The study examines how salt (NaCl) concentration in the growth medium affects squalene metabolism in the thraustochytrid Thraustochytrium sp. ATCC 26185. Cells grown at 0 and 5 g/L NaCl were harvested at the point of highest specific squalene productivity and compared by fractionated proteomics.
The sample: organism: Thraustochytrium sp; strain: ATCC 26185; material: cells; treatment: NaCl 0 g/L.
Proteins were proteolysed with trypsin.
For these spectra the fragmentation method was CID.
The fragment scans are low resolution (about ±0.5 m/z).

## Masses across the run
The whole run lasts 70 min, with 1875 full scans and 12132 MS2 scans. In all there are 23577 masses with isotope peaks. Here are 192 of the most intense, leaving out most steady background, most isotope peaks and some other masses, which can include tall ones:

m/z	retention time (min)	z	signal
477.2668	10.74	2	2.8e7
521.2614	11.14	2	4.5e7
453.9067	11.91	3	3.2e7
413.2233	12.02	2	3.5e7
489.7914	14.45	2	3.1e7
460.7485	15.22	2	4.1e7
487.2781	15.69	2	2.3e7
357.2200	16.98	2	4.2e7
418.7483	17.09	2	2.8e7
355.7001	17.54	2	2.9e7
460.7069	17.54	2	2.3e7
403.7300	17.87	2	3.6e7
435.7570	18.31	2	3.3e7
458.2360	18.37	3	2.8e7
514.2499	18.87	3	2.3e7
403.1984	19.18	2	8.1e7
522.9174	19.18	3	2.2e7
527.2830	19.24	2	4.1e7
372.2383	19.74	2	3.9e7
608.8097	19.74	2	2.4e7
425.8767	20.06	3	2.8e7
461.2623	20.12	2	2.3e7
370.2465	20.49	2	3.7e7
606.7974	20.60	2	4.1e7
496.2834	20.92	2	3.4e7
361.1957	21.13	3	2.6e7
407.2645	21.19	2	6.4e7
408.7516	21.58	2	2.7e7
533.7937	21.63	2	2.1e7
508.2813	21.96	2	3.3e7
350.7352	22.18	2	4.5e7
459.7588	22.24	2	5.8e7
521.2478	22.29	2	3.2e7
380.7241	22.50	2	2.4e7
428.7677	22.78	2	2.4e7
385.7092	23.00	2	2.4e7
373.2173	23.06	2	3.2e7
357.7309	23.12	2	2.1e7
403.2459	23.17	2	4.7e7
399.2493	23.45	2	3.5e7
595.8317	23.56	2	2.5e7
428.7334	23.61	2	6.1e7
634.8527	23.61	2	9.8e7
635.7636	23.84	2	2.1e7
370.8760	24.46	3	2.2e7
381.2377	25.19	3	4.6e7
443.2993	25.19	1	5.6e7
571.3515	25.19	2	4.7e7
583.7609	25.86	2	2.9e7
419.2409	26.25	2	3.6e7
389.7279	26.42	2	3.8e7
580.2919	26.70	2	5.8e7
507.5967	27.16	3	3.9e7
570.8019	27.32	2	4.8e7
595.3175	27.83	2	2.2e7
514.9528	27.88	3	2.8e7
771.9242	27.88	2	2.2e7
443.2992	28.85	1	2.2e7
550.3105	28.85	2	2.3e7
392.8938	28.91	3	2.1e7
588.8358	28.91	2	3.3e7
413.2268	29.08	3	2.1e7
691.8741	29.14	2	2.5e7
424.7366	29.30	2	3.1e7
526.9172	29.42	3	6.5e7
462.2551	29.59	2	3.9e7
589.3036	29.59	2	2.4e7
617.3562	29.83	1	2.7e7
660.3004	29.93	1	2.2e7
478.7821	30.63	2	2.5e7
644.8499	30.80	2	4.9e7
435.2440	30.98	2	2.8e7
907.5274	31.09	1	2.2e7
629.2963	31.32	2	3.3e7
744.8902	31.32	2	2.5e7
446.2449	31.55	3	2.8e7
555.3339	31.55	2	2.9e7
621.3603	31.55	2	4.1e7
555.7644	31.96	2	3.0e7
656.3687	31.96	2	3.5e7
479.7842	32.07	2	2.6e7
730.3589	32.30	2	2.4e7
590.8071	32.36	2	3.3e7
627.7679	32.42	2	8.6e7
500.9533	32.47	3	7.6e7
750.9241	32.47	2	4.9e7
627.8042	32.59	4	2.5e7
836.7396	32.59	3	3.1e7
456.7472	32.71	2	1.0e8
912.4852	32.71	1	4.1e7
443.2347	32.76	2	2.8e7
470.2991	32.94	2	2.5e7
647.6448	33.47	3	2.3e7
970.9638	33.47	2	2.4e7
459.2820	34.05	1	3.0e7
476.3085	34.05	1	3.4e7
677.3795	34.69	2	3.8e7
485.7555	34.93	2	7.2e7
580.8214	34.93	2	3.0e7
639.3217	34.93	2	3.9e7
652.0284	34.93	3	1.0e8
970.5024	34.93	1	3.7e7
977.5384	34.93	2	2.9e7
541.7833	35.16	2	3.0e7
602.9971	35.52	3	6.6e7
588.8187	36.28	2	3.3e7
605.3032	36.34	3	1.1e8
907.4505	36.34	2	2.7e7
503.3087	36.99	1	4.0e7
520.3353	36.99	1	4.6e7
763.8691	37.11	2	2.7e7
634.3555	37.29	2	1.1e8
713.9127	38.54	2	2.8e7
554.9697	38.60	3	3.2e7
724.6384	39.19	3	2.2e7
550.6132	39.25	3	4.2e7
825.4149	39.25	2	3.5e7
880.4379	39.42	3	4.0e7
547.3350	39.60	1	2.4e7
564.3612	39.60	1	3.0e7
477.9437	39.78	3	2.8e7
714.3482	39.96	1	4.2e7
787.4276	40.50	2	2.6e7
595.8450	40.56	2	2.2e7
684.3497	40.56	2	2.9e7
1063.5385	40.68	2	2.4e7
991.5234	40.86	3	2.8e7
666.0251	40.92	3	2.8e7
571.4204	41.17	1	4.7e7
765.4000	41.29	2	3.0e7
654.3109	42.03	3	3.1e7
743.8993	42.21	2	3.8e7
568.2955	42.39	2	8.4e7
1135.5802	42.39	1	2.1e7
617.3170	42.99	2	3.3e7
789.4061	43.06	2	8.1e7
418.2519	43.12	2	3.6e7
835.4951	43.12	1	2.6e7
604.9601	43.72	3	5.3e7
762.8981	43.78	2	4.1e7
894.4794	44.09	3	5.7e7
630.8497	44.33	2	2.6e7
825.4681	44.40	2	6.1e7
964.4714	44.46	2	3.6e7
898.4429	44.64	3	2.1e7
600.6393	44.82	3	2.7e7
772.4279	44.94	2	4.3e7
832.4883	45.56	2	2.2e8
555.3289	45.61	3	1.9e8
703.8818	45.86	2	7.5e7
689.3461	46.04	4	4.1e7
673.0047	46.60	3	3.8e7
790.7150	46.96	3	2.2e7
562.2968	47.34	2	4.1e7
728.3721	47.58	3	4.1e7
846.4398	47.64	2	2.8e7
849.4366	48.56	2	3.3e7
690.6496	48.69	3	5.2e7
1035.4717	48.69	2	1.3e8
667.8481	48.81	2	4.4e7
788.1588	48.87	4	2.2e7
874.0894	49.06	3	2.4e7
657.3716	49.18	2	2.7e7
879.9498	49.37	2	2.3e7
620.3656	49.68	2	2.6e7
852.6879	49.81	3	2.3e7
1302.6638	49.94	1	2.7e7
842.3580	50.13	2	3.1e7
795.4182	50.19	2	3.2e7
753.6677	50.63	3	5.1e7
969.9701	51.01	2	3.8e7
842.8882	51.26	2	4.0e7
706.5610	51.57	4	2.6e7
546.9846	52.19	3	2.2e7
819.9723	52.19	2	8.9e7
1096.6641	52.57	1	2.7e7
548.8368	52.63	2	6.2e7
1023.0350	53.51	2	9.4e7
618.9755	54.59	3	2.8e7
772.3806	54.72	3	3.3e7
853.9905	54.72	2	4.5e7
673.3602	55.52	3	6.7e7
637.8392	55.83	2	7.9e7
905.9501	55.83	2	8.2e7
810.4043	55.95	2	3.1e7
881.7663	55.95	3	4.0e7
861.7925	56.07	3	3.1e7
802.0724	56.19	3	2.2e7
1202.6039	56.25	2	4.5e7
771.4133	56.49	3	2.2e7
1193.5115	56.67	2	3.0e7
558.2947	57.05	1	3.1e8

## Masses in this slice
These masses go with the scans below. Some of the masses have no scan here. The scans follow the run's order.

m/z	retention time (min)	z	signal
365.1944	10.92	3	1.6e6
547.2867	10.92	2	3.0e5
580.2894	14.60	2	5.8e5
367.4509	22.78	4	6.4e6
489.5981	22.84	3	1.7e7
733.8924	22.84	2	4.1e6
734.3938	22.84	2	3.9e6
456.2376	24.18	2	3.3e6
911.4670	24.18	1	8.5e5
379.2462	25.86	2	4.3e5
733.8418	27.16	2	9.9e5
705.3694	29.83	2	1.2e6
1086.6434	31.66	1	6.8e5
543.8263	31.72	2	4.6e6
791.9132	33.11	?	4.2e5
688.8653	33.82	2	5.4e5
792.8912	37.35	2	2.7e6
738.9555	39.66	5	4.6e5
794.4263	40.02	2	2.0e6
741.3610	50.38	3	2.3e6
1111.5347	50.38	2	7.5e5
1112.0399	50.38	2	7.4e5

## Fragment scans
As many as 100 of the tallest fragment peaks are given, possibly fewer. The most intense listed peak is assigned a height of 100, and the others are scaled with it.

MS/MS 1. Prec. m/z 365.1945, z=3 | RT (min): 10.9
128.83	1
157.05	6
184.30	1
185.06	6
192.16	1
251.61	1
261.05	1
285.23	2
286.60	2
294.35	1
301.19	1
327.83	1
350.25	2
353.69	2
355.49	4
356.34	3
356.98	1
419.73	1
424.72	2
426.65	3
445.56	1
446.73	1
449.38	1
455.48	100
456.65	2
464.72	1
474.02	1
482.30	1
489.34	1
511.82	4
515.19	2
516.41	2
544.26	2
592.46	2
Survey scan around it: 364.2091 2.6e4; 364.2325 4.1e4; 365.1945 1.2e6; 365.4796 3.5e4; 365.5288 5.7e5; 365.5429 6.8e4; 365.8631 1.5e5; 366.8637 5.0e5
Annotation: y5^2+ (286.60); y6^2+ (355.49); y8^2+ (455.48); y9^2+ (511.82); b2 (185.06); a2 (157.05)
Plausible peptides: {"ALAEHPDVNK": "99%"}

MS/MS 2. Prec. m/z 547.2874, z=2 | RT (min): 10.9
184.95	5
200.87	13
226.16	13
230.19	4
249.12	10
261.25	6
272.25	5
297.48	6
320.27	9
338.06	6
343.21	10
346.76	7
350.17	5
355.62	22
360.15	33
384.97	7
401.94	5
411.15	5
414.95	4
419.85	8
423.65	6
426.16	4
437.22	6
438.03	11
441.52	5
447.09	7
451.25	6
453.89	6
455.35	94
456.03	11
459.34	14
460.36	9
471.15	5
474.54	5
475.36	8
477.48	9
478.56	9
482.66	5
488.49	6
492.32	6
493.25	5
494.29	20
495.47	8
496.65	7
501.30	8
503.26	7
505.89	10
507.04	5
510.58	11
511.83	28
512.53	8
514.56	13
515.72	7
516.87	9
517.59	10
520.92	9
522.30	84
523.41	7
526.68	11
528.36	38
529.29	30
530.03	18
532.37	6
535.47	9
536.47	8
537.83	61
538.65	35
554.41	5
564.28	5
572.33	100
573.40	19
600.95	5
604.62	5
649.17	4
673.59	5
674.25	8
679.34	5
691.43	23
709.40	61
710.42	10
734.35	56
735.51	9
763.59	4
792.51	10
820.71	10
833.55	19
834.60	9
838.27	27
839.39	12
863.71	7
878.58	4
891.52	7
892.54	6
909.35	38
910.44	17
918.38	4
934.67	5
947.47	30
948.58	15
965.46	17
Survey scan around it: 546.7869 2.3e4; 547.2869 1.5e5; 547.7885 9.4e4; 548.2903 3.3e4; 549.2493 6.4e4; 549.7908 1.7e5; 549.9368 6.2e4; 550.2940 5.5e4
Annotation: y2 (261.25); y3 (360.15); y4 (475.36); y5 (572.33); y6 (709.40); y7 (838.27); y7^2+ (419.85); y8 (909.35); y8^2+ (455.35); y9^2+ (511.83); b5 (522.30); b7 (734.35); b8 (833.55); b9 (947.47); y3-NH3 (343.21); y8-H2O (891.52); a5 (494.29); precursor-H2O^2+ (537.83); b5 isotope (523.41); y5 isotope (573.40); y6 isotope (710.42); b7 isotope (735.51); b8 isotope (834.60); y7 isotope (839.39); y8 isotope (910.44); b9 isotope (948.58)
Plausible peptides: {"ALAEHPDVNK": "99%"}

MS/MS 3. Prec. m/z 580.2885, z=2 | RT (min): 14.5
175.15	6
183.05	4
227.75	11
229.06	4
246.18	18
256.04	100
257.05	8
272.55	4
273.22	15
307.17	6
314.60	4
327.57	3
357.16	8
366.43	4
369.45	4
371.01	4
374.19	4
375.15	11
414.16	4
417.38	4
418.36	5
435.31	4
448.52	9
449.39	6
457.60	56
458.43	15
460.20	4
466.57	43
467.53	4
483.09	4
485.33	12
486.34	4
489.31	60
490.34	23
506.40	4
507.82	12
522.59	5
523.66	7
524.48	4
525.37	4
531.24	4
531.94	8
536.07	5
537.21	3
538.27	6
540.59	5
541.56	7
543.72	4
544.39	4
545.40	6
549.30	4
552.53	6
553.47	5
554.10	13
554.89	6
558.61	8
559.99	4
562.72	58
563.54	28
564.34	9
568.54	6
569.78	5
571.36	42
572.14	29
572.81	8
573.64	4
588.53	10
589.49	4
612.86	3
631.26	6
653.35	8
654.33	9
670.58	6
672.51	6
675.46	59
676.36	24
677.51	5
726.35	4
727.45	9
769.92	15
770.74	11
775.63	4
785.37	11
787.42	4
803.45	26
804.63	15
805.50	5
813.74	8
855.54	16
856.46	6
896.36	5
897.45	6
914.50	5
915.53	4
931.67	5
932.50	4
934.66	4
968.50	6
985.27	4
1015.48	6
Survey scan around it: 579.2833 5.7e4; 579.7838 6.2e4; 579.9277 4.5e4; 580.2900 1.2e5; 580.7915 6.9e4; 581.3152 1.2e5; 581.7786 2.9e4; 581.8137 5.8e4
Annotation: y1 (175.15); y2 (246.18); y3 (375.15); y4 (489.31); y5 (588.53); y6 (675.46); y7 (803.45); y8^2+ (466.57); b3 (357.16); b4 (485.33); b7 (785.37); b6-H2O (653.35); b6-NH3 (654.33); b8-H2O (896.36); b8-NH3 (897.45); b9-NH3 (968.50); precursor-H2O^2+ (571.36); b4 isotope (486.34); y4 isotope (490.34); y5 isotope (589.49); y6 isotope (676.36); y7 isotope (804.63)
Plausible peptides: {"LDQQSVNEAR": "99%"}

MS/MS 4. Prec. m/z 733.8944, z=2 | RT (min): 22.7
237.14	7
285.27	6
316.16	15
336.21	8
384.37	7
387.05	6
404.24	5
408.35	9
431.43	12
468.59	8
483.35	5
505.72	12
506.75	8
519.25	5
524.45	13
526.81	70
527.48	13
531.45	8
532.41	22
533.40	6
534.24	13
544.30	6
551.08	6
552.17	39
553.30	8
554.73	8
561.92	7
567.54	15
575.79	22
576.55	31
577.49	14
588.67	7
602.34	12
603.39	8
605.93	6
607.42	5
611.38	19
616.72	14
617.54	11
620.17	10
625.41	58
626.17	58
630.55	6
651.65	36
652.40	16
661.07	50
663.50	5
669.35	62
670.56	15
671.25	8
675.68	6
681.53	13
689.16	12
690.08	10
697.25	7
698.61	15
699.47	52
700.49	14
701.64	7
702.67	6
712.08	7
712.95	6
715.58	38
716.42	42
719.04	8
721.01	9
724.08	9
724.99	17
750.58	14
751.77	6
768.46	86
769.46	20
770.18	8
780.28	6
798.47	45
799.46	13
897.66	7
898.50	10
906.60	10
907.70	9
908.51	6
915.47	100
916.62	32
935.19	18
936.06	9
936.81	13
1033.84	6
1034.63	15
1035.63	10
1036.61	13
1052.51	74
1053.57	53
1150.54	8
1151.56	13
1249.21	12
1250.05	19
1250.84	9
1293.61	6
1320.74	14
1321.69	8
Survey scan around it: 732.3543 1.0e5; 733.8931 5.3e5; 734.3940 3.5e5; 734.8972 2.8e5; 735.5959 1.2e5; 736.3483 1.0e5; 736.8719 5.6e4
Annotation: y4 (431.43); y5 (532.41); y6 (669.35); y7 (768.46); y8 (915.47); y9 (1052.51); y9^2+ (526.81); y10 (1151.56); y10^2+ (576.55); b3 (316.16); b5 (552.17); b6 (699.47); b7 (798.47); b9 (1036.61); b10 (1150.54); b11^2+ (625.41); b12 (1320.74); b12^2+ (661.07); y8-NH3 (898.50); y9-H2O (1034.63); b5-H2O (534.24); b7-H2O (780.28); precursor-H2O^2+ (724.99); y5 isotope (533.40); b5 isotope (553.30); b6 isotope (700.49); y7 isotope (769.46); b7 isotope (799.46); y8 isotope (916.62); y9-H2O isotope (1035.63); y9 isotope (1053.57); b12 isotope (1321.69)
Plausible peptides: {"TDVVHFVHTNVAK": "99%"}

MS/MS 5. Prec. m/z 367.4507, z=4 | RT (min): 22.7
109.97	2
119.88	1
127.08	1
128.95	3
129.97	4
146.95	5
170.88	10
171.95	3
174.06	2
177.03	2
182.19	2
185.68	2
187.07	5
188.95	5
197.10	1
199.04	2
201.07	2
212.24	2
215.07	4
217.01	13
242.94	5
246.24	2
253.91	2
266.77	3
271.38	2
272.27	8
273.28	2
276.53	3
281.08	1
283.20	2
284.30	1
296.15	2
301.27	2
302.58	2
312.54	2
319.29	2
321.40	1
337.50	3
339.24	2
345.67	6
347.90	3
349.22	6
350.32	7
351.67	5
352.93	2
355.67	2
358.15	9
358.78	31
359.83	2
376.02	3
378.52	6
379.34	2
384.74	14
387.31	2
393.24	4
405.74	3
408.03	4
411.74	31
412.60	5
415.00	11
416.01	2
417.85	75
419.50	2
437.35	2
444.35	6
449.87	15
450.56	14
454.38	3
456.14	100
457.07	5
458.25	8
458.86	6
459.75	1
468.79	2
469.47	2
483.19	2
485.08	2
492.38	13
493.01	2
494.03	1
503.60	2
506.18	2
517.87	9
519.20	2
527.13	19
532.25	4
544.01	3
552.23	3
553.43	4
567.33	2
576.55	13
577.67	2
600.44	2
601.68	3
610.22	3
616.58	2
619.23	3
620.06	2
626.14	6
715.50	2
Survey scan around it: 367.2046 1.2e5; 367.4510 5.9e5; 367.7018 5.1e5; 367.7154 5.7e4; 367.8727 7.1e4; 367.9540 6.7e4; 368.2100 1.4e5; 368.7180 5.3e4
The same neutral mass as scan 4, at another charge and at about the same time. Recurring here: that scan's b5, y5, y9^2+ and y10^2+.
Annotation: y5 (532.25); y8^2+ (458.25); y9^2+ (527.13); y10^2+ (576.55); y11^3+ (417.85); y12^3+ (456.14); b2 (217.01); b4 (415.00); b5 (552.23); y9-H2O^2+ (517.87); y7^2+ or y10^3+ (384.74); b4 isotope (416.01)
Plausible peptides: {"TDVVHFVHTNVAK": "99%"}

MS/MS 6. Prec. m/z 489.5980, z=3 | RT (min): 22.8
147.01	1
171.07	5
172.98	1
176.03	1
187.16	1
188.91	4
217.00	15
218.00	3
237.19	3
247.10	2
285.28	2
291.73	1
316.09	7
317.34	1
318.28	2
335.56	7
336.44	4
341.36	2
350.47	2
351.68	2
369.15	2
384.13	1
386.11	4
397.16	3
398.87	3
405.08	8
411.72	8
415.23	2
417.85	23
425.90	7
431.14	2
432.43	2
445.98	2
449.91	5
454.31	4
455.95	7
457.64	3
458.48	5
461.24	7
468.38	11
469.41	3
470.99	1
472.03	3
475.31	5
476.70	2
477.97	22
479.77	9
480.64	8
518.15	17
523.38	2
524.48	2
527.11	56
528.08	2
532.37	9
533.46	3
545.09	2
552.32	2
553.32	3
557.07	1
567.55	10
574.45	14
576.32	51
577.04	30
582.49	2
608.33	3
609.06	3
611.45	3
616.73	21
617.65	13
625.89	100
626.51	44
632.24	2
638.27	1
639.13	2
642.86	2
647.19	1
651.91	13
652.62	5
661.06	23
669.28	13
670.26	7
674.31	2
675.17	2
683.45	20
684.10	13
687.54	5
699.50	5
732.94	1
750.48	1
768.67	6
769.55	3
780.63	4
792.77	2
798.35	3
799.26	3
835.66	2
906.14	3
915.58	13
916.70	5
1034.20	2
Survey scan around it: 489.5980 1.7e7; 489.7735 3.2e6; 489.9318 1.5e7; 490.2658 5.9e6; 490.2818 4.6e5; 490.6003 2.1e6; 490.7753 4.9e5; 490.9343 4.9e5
The same neutral mass as scan 5, in a different charge state and at about the same time. The peaks in common include that scan's b2, b5, y5, y8^2+, y9^2+ and y11^3+.
Annotation: y4 (431.14); y5 (532.37); y6 (669.28); y8 (915.58); y8^2+ (458.48); y9^2+ (527.11); y11^2+ (625.89); y11^3+ (417.85); y12^2+ (683.45); b2 (217.00); b3 (316.09); b5 (552.32); b6 (699.50); b7 (798.35); b8^2+ (468.38); b12^2+ (661.06); b4-H2O (397.16); b12-H2O^2+ (651.91); y5 isotope (533.46); y6 isotope (670.26); y8 isotope (916.70)
Plausible peptides: {"TDVVHFVHTNVAK": "99%"}

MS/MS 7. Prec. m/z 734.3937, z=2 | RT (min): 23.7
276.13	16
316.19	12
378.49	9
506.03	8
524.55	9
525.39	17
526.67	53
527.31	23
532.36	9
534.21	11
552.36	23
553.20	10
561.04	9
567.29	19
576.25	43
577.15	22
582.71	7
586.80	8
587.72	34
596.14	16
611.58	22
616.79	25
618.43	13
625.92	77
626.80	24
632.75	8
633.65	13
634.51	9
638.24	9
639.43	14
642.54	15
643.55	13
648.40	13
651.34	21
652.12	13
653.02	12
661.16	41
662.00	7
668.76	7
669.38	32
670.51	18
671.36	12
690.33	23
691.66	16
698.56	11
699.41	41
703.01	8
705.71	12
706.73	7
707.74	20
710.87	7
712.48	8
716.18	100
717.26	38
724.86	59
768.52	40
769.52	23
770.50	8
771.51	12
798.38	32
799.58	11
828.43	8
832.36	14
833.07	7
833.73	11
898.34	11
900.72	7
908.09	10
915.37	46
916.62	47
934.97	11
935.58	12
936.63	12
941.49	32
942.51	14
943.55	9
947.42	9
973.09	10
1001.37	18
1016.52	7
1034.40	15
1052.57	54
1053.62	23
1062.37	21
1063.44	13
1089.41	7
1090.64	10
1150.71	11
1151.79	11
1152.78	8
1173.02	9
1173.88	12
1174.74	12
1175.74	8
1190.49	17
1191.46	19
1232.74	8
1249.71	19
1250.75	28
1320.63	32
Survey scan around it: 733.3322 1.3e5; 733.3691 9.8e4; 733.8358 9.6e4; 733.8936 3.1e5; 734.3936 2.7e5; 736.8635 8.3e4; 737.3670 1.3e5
Annotation: y5 (532.36); y6 (669.38); y7 (768.52); y8 (915.37); y9 (1052.57); y9^2+ (526.67); y11 (1250.75); y11^2+ (625.92); b3 (316.19); b5 (552.36); b6 (699.41); b7 (798.38); b8 (935.58); b10 (1150.71); b11 (1249.71); b12 (1320.63); y6-H2O (651.34); b5-H2O (534.21); y10^2+ or b10^2+ (576.25); precursor-H2O^2+ (724.86); b5 isotope (553.20); y6 isotope (670.51); y7 isotope (769.52); b7 isotope (799.58); y9 isotope (1053.62)
Plausible peptides: {"TDVVHFVHTNVAK via the M+1 peak": "99%"}

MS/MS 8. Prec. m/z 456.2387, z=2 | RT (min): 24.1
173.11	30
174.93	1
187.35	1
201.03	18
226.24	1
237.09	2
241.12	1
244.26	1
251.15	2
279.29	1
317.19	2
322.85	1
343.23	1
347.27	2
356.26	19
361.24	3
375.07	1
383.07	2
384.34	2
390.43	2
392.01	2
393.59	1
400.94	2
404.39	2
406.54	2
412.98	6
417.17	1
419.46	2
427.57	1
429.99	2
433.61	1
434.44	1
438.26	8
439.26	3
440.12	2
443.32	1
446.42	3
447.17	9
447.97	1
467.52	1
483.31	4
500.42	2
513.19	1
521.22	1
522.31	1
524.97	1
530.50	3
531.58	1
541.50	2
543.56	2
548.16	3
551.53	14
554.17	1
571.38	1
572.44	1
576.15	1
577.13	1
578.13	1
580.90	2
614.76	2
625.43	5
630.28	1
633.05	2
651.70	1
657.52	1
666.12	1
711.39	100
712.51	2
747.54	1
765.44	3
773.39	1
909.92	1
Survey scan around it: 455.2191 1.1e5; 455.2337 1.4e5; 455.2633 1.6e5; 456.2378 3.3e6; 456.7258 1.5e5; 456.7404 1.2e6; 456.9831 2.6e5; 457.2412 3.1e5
Annotation: y4 (404.39); y5 (551.53); y6 (711.39); y6^2+ (356.26); y7^2+ (412.98); b2 (201.03); b3 (361.24); b7 (765.44); y6-H2O^2+ (347.27); a2 (173.11); precursor-H2O^2+ (447.17); y6 isotope (712.51)
Plausible peptides: {"SIC[Carbamidomethyl]FSAVK": "99%"}

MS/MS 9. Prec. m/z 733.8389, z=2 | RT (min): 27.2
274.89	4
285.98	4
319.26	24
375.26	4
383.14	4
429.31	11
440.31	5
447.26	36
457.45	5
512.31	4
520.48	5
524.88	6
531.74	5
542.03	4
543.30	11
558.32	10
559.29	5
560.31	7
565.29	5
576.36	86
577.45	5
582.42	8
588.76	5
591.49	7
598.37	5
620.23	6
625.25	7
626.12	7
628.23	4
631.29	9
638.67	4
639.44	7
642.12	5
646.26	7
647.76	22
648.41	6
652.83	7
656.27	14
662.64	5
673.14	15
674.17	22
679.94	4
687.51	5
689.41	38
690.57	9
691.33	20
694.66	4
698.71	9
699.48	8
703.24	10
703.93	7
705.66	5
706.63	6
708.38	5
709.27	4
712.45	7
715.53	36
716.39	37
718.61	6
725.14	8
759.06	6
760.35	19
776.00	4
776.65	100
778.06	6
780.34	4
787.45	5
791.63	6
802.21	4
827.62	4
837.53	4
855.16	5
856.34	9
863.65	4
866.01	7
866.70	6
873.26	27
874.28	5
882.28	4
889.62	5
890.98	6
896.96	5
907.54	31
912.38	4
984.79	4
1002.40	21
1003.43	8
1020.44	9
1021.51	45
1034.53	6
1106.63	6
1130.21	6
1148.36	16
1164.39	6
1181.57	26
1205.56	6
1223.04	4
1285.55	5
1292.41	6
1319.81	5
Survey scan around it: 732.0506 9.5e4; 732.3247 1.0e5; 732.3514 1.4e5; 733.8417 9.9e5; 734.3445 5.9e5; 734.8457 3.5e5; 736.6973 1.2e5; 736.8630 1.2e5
Annotation: y3 (319.26); y4 (447.26); y5 (576.36); y6 (689.41); y7 (776.65); y8 (907.54); y9 (1021.51); y10 (1181.57); y11^2+ (647.76); y12^2+ (698.71); b5 (560.31); b6 (691.33); b9 (1020.44); b11 (1205.56); y4-H2O (429.31); y5-H2O (558.32); b5-NH3 (543.30); b7-H2O (760.35); b9-H2O (1002.40); y5 isotope (577.45); y6 isotope (690.57)
Plausible peptides: {"ATLC[Carbamidomethyl]NMSIEQGSR": "99%"}

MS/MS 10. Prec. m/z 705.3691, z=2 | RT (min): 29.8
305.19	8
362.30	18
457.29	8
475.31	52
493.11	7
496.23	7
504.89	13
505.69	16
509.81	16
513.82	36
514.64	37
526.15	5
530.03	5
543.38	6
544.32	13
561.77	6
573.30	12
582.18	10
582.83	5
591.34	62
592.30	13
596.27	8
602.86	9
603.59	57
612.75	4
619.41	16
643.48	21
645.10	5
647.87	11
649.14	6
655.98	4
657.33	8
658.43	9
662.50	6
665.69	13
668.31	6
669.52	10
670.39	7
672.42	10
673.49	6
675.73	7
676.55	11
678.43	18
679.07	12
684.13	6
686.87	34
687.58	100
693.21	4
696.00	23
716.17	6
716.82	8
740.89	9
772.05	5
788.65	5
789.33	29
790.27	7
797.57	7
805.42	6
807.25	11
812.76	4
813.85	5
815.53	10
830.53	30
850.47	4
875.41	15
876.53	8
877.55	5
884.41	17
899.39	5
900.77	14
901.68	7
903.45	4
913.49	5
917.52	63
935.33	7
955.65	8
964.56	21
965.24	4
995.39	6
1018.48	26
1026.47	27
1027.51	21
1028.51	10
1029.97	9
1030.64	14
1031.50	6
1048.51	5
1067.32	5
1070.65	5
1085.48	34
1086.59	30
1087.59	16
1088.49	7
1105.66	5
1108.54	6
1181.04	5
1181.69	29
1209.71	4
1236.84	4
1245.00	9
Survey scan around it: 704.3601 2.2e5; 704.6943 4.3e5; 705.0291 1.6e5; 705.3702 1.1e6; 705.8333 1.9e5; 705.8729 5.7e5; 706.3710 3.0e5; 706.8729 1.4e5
Annotation: y3 (305.19); y4 (362.30); y5 (475.31); y6 (603.59); y8 (830.53); y9 (917.52); y10 (1018.48); y10^2+ (509.81); y11 (1181.69); y11^2+ (591.34); b9 (1048.51); b10 (1105.66); y5-H2O (457.29); b7-H2O (789.33); b9-H2O (1030.64); b7-H2O isotope (790.27)
Plausible peptides: {"EVYTSNLQLGGTK": "99%"}

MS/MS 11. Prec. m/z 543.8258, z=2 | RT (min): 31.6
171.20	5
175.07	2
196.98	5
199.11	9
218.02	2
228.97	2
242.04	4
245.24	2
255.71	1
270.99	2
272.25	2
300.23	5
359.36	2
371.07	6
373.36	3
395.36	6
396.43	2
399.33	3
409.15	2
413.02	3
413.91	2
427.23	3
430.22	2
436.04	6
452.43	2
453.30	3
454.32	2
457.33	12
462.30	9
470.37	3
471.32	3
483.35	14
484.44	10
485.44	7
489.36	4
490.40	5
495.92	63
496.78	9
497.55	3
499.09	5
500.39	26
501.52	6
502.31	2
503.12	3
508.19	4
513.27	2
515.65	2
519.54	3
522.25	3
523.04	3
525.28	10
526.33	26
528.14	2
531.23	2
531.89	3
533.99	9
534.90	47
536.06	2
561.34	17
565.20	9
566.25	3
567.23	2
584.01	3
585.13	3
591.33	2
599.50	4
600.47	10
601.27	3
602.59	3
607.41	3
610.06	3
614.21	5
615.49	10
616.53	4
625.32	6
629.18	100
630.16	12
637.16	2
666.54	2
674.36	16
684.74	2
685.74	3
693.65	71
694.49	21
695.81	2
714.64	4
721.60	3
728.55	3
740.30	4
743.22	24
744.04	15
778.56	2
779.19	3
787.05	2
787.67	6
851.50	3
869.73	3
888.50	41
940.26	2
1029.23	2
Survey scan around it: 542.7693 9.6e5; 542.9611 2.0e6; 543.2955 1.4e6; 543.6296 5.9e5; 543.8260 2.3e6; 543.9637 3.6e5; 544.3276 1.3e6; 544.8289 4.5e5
Annotation: y4 (462.30); y5 (561.34); y6 (674.36); y8 (888.50); b2 (199.11); b3 (300.23); b5 (526.33); b6-H2O (607.41); b8-H2O (851.50); a2 (171.20); precursor-H2O^2+ (534.90)
Plausible peptides: {"VVTLLVDEAK": "99%"}

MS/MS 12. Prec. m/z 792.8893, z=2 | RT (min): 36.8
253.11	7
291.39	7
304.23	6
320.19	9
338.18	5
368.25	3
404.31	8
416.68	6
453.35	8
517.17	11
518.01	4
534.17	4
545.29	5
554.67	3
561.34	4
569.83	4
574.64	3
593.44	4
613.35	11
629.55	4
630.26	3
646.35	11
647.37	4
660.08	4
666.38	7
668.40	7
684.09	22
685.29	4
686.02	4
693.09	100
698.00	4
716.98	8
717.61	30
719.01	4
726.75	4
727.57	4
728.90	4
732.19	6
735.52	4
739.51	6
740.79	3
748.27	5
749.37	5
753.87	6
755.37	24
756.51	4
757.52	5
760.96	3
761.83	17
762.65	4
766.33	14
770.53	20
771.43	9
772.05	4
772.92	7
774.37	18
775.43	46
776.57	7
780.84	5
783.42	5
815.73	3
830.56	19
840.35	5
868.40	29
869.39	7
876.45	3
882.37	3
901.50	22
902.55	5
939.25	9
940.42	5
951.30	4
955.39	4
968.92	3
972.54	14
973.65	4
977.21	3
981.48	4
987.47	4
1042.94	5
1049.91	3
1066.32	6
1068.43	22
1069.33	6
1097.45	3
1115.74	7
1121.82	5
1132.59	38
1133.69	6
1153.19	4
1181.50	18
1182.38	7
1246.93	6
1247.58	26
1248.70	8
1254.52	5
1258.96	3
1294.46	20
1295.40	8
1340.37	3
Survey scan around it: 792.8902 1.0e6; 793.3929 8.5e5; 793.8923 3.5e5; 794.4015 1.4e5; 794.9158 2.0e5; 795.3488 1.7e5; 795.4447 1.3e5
Annotation: y4 (404.31); y5 (517.17); y6 (646.35); y7 (717.61); y8 (830.56); y9 (901.50); y10 (972.54); y11 (1132.59); y12 (1247.58); y13^2+ (693.09); b3 (338.18); b4 (453.35); b5 (613.35); b6 (684.09); b7 (755.37); b8 (868.40); b9 (939.25); b10 (1068.43); b11 (1181.50); b12 (1294.46); b3-H2O (320.19); y5 isotope (518.01); y6 isotope (647.37); b6 isotope (685.29); b7 isotope (756.51); b8 isotope (869.39); y9 isotope (902.55); b9 isotope (940.42); y10 isotope (973.65); b10 isotope (1069.33); y11 isotope (1133.69); b11 isotope (1182.38); y12 isotope (1248.70); b12 isotope (1295.40)
Plausible peptides: {"AEHDC[Carbamidomethyl]AAIAEIISGK": "99%"}

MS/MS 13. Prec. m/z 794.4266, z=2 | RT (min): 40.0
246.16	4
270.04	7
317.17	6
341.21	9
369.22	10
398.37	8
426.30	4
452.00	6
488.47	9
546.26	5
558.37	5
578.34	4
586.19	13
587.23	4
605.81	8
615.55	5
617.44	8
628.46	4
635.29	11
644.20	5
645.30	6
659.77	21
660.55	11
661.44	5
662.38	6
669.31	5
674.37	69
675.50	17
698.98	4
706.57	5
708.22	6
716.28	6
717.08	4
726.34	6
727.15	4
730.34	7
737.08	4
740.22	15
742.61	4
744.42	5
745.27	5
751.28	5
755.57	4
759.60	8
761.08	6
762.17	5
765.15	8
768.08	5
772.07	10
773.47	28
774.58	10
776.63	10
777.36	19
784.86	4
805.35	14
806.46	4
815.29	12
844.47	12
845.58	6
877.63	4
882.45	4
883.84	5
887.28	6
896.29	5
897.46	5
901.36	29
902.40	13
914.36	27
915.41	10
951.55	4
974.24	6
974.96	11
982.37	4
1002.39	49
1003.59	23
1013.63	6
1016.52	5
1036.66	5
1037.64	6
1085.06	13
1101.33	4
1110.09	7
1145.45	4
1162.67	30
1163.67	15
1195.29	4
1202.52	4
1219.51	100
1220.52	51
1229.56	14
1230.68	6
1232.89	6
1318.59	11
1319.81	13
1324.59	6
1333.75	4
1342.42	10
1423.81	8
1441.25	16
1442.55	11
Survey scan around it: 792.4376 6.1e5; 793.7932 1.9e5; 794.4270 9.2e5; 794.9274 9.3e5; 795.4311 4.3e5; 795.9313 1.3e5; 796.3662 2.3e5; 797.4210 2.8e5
Annotation: y2 (246.16); y5 (617.44); y6 (674.37); y7 (773.47); y8 (844.47); y9 (901.36); y10 (1002.39); y11 (1162.67); y12 (1219.51); y13 (1318.59); y13^2+ (659.77); b3 (270.04); b4 (369.22); b5 (426.30); b6 (586.19); b8 (744.42); b9 (815.29); b10 (914.36); b13 (1229.56); b14 (1342.42); y11-NH3 (1145.45); y12-NH3 (1202.52); b7-H2O (669.31); b8-H2O (726.34); b10-H2O (896.29); b14-H2O (1324.59); a4 or y3-H2O (341.21); b6 isotope (587.23); y6 isotope (675.50); b8-H2O isotope (727.15); y7 isotope (774.58); y8 isotope (845.58); y9 isotope (902.40); b10 isotope (915.41); y11 isotope (1163.67); y12 isotope (1220.52); b13 isotope (1230.68)
Plausible peptides: {"VGIVGC[Carbamidomethyl]TGAVGEELVK": "99%"}

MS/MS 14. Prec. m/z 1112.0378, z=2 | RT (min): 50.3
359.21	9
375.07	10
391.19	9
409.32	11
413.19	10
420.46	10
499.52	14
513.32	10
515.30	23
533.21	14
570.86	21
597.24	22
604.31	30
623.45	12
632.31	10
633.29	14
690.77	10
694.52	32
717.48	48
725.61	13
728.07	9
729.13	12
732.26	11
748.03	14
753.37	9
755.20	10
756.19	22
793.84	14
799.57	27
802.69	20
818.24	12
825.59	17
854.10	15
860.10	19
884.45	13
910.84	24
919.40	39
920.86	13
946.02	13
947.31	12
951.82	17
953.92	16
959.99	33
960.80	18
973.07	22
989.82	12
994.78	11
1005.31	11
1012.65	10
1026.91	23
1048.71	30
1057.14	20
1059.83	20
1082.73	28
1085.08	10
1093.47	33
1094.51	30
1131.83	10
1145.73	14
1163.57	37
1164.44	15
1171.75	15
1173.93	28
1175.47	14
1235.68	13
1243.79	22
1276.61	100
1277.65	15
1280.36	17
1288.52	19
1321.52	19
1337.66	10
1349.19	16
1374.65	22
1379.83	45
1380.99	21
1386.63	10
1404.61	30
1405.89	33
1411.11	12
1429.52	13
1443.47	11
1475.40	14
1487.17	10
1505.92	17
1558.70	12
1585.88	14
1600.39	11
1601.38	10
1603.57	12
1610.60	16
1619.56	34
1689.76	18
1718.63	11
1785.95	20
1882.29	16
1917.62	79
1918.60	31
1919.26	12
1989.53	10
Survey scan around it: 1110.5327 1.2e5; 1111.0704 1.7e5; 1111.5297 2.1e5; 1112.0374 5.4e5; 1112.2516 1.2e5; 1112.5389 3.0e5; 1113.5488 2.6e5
Annotation: y5 (533.21); y6 (604.31); y7 (717.48); y9 (919.40); y10 (1048.71); y11 (1163.57); y12 (1276.61); y13 (1404.61); y15^2+ (802.69); y16^2+ (860.10); y18^2+ (959.99); b8 (818.24); b13 (1374.65); b16 (1689.76); b18 (1917.62); y5-H2O (515.30); b7-H2O (729.13); a4 (375.07); y11 isotope (1164.44); y12 isotope (1277.65); b18 isotope (1918.60)
Plausible peptides: {"GMDVTDQAKIDEAMIALDGTK via the M+1 peak": "99%"}

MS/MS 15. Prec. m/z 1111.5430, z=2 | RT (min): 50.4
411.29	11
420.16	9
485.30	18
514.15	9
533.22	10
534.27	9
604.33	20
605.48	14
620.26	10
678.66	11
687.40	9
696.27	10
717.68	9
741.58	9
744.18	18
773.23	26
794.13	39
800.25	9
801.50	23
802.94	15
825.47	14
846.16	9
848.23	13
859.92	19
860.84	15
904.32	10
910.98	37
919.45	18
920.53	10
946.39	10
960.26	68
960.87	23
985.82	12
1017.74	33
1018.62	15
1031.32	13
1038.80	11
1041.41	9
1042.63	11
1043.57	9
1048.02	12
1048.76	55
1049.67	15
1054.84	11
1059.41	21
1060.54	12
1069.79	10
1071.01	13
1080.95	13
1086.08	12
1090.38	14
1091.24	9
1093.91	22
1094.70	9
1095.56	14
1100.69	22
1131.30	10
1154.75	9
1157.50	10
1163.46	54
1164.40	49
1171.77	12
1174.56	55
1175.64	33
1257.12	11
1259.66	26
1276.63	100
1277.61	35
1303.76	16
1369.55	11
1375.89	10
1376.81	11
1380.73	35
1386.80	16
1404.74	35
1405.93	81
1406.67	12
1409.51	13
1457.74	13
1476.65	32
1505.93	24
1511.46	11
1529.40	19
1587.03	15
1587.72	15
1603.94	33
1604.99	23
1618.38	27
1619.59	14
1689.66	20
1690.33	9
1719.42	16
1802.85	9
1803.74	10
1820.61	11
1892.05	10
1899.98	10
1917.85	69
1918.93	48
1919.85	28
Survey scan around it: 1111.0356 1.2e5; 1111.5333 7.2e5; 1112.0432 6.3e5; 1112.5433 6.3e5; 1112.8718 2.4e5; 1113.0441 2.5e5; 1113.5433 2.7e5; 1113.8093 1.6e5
Annotation: y4 (420.16); y5 (533.22); y6 (604.33); y8 (848.23); y9 (919.45); y10 (1048.76); y11 (1163.46); y12 (1276.63); y13 (1404.74); y15 (1603.94); y16^2+ (859.92); y18 (1918.93); y18^2+ (960.26); y19^2+ (1017.74); b9 (946.39); b10 (1059.41); b11 (1174.56); b12 (1303.76); b16 (1689.66); b17 (1802.85); b18 (1917.85); y14-H2O (1457.74); b8-H2O (800.25); b10-H2O (1041.41); b11-NH3 (1157.50); b18-H2O (1899.98); y9 isotope (920.53); y10 isotope (1049.67); b10 isotope (1060.54); y11 isotope (1164.40); b11 isotope (1175.64); y12 isotope (1277.61); y15 isotope (1604.99); b17 isotope (1803.74); y18 isotope (1919.85)
Plausible peptides: {"GMDVTDQAKIDEAMIALDGTK": "99%"}

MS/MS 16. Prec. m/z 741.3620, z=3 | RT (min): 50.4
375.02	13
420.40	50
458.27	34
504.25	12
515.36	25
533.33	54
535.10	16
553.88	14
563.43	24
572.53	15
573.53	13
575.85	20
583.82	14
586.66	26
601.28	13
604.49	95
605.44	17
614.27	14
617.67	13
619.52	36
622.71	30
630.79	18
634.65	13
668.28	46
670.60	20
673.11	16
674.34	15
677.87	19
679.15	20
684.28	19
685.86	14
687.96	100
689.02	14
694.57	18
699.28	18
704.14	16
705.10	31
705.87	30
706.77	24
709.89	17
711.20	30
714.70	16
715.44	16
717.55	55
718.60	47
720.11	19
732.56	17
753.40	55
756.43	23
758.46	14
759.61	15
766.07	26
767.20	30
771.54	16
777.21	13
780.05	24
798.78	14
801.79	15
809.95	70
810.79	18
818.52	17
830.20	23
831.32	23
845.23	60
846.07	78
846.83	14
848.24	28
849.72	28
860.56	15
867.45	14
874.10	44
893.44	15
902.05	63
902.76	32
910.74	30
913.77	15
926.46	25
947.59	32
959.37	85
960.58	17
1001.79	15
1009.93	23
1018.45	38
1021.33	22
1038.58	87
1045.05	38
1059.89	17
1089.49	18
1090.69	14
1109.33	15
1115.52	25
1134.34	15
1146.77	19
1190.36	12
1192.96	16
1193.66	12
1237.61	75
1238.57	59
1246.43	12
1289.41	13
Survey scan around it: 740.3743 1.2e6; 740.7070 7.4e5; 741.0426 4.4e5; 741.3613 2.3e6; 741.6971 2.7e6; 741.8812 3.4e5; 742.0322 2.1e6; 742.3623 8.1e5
The same neutral mass as scan 15, in a different charge state and at about the same time. The peaks in common include scan 15's y4, y5 and y6.
Annotation: y4 (420.40); y5 (533.33); y6 (604.49); y7 (717.55); y17^2+ (910.74); b5 (504.25); b6 (619.52); b8 (818.52); b13^2+ (687.96); b14^2+ (753.40); b15^2+ (809.95); b17^2+ (902.05); b20^2+ (1038.58); y6 isotope (605.44)
Plausible peptides: {"GMDVTDQAKIDEAMIALDGTK": "99%"}

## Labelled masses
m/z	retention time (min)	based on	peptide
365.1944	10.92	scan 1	ALAEHPDVNK
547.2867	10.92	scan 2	ALAEHPDVNK
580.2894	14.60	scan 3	LDQQSVNEAR
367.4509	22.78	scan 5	TDVVHFVHTNVAK
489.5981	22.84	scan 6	TDVVHFVHTNVAK
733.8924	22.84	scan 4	TDVVHFVHTNVAK
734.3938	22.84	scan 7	TDVVHFVHTNVAK via the M+1 peak
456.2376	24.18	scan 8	SIC[Carbamidomethyl]FSAVK
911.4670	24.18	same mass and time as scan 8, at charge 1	SIC[Carbamidomethyl]FSAVK
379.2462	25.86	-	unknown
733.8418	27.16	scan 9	ATLC[Carbamidomethyl]NMSIEQGSR
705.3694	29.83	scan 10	EVYTSNLQLGGTK
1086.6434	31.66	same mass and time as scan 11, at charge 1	VVTLLVDEAK
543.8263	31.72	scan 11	VVTLLVDEAK
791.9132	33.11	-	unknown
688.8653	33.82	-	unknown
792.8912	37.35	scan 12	AEHDC[Carbamidomethyl]AAIAEIISGK
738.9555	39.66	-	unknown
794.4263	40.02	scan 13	VGIVGC[Carbamidomethyl]TGAVGEELVK
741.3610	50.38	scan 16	GMDVTDQAKIDEAMIALDGTK
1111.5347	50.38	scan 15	GMDVTDQAKIDEAMIALDGTK
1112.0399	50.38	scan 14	GMDVTDQAKIDEAMIALDGTK via the M+1 peak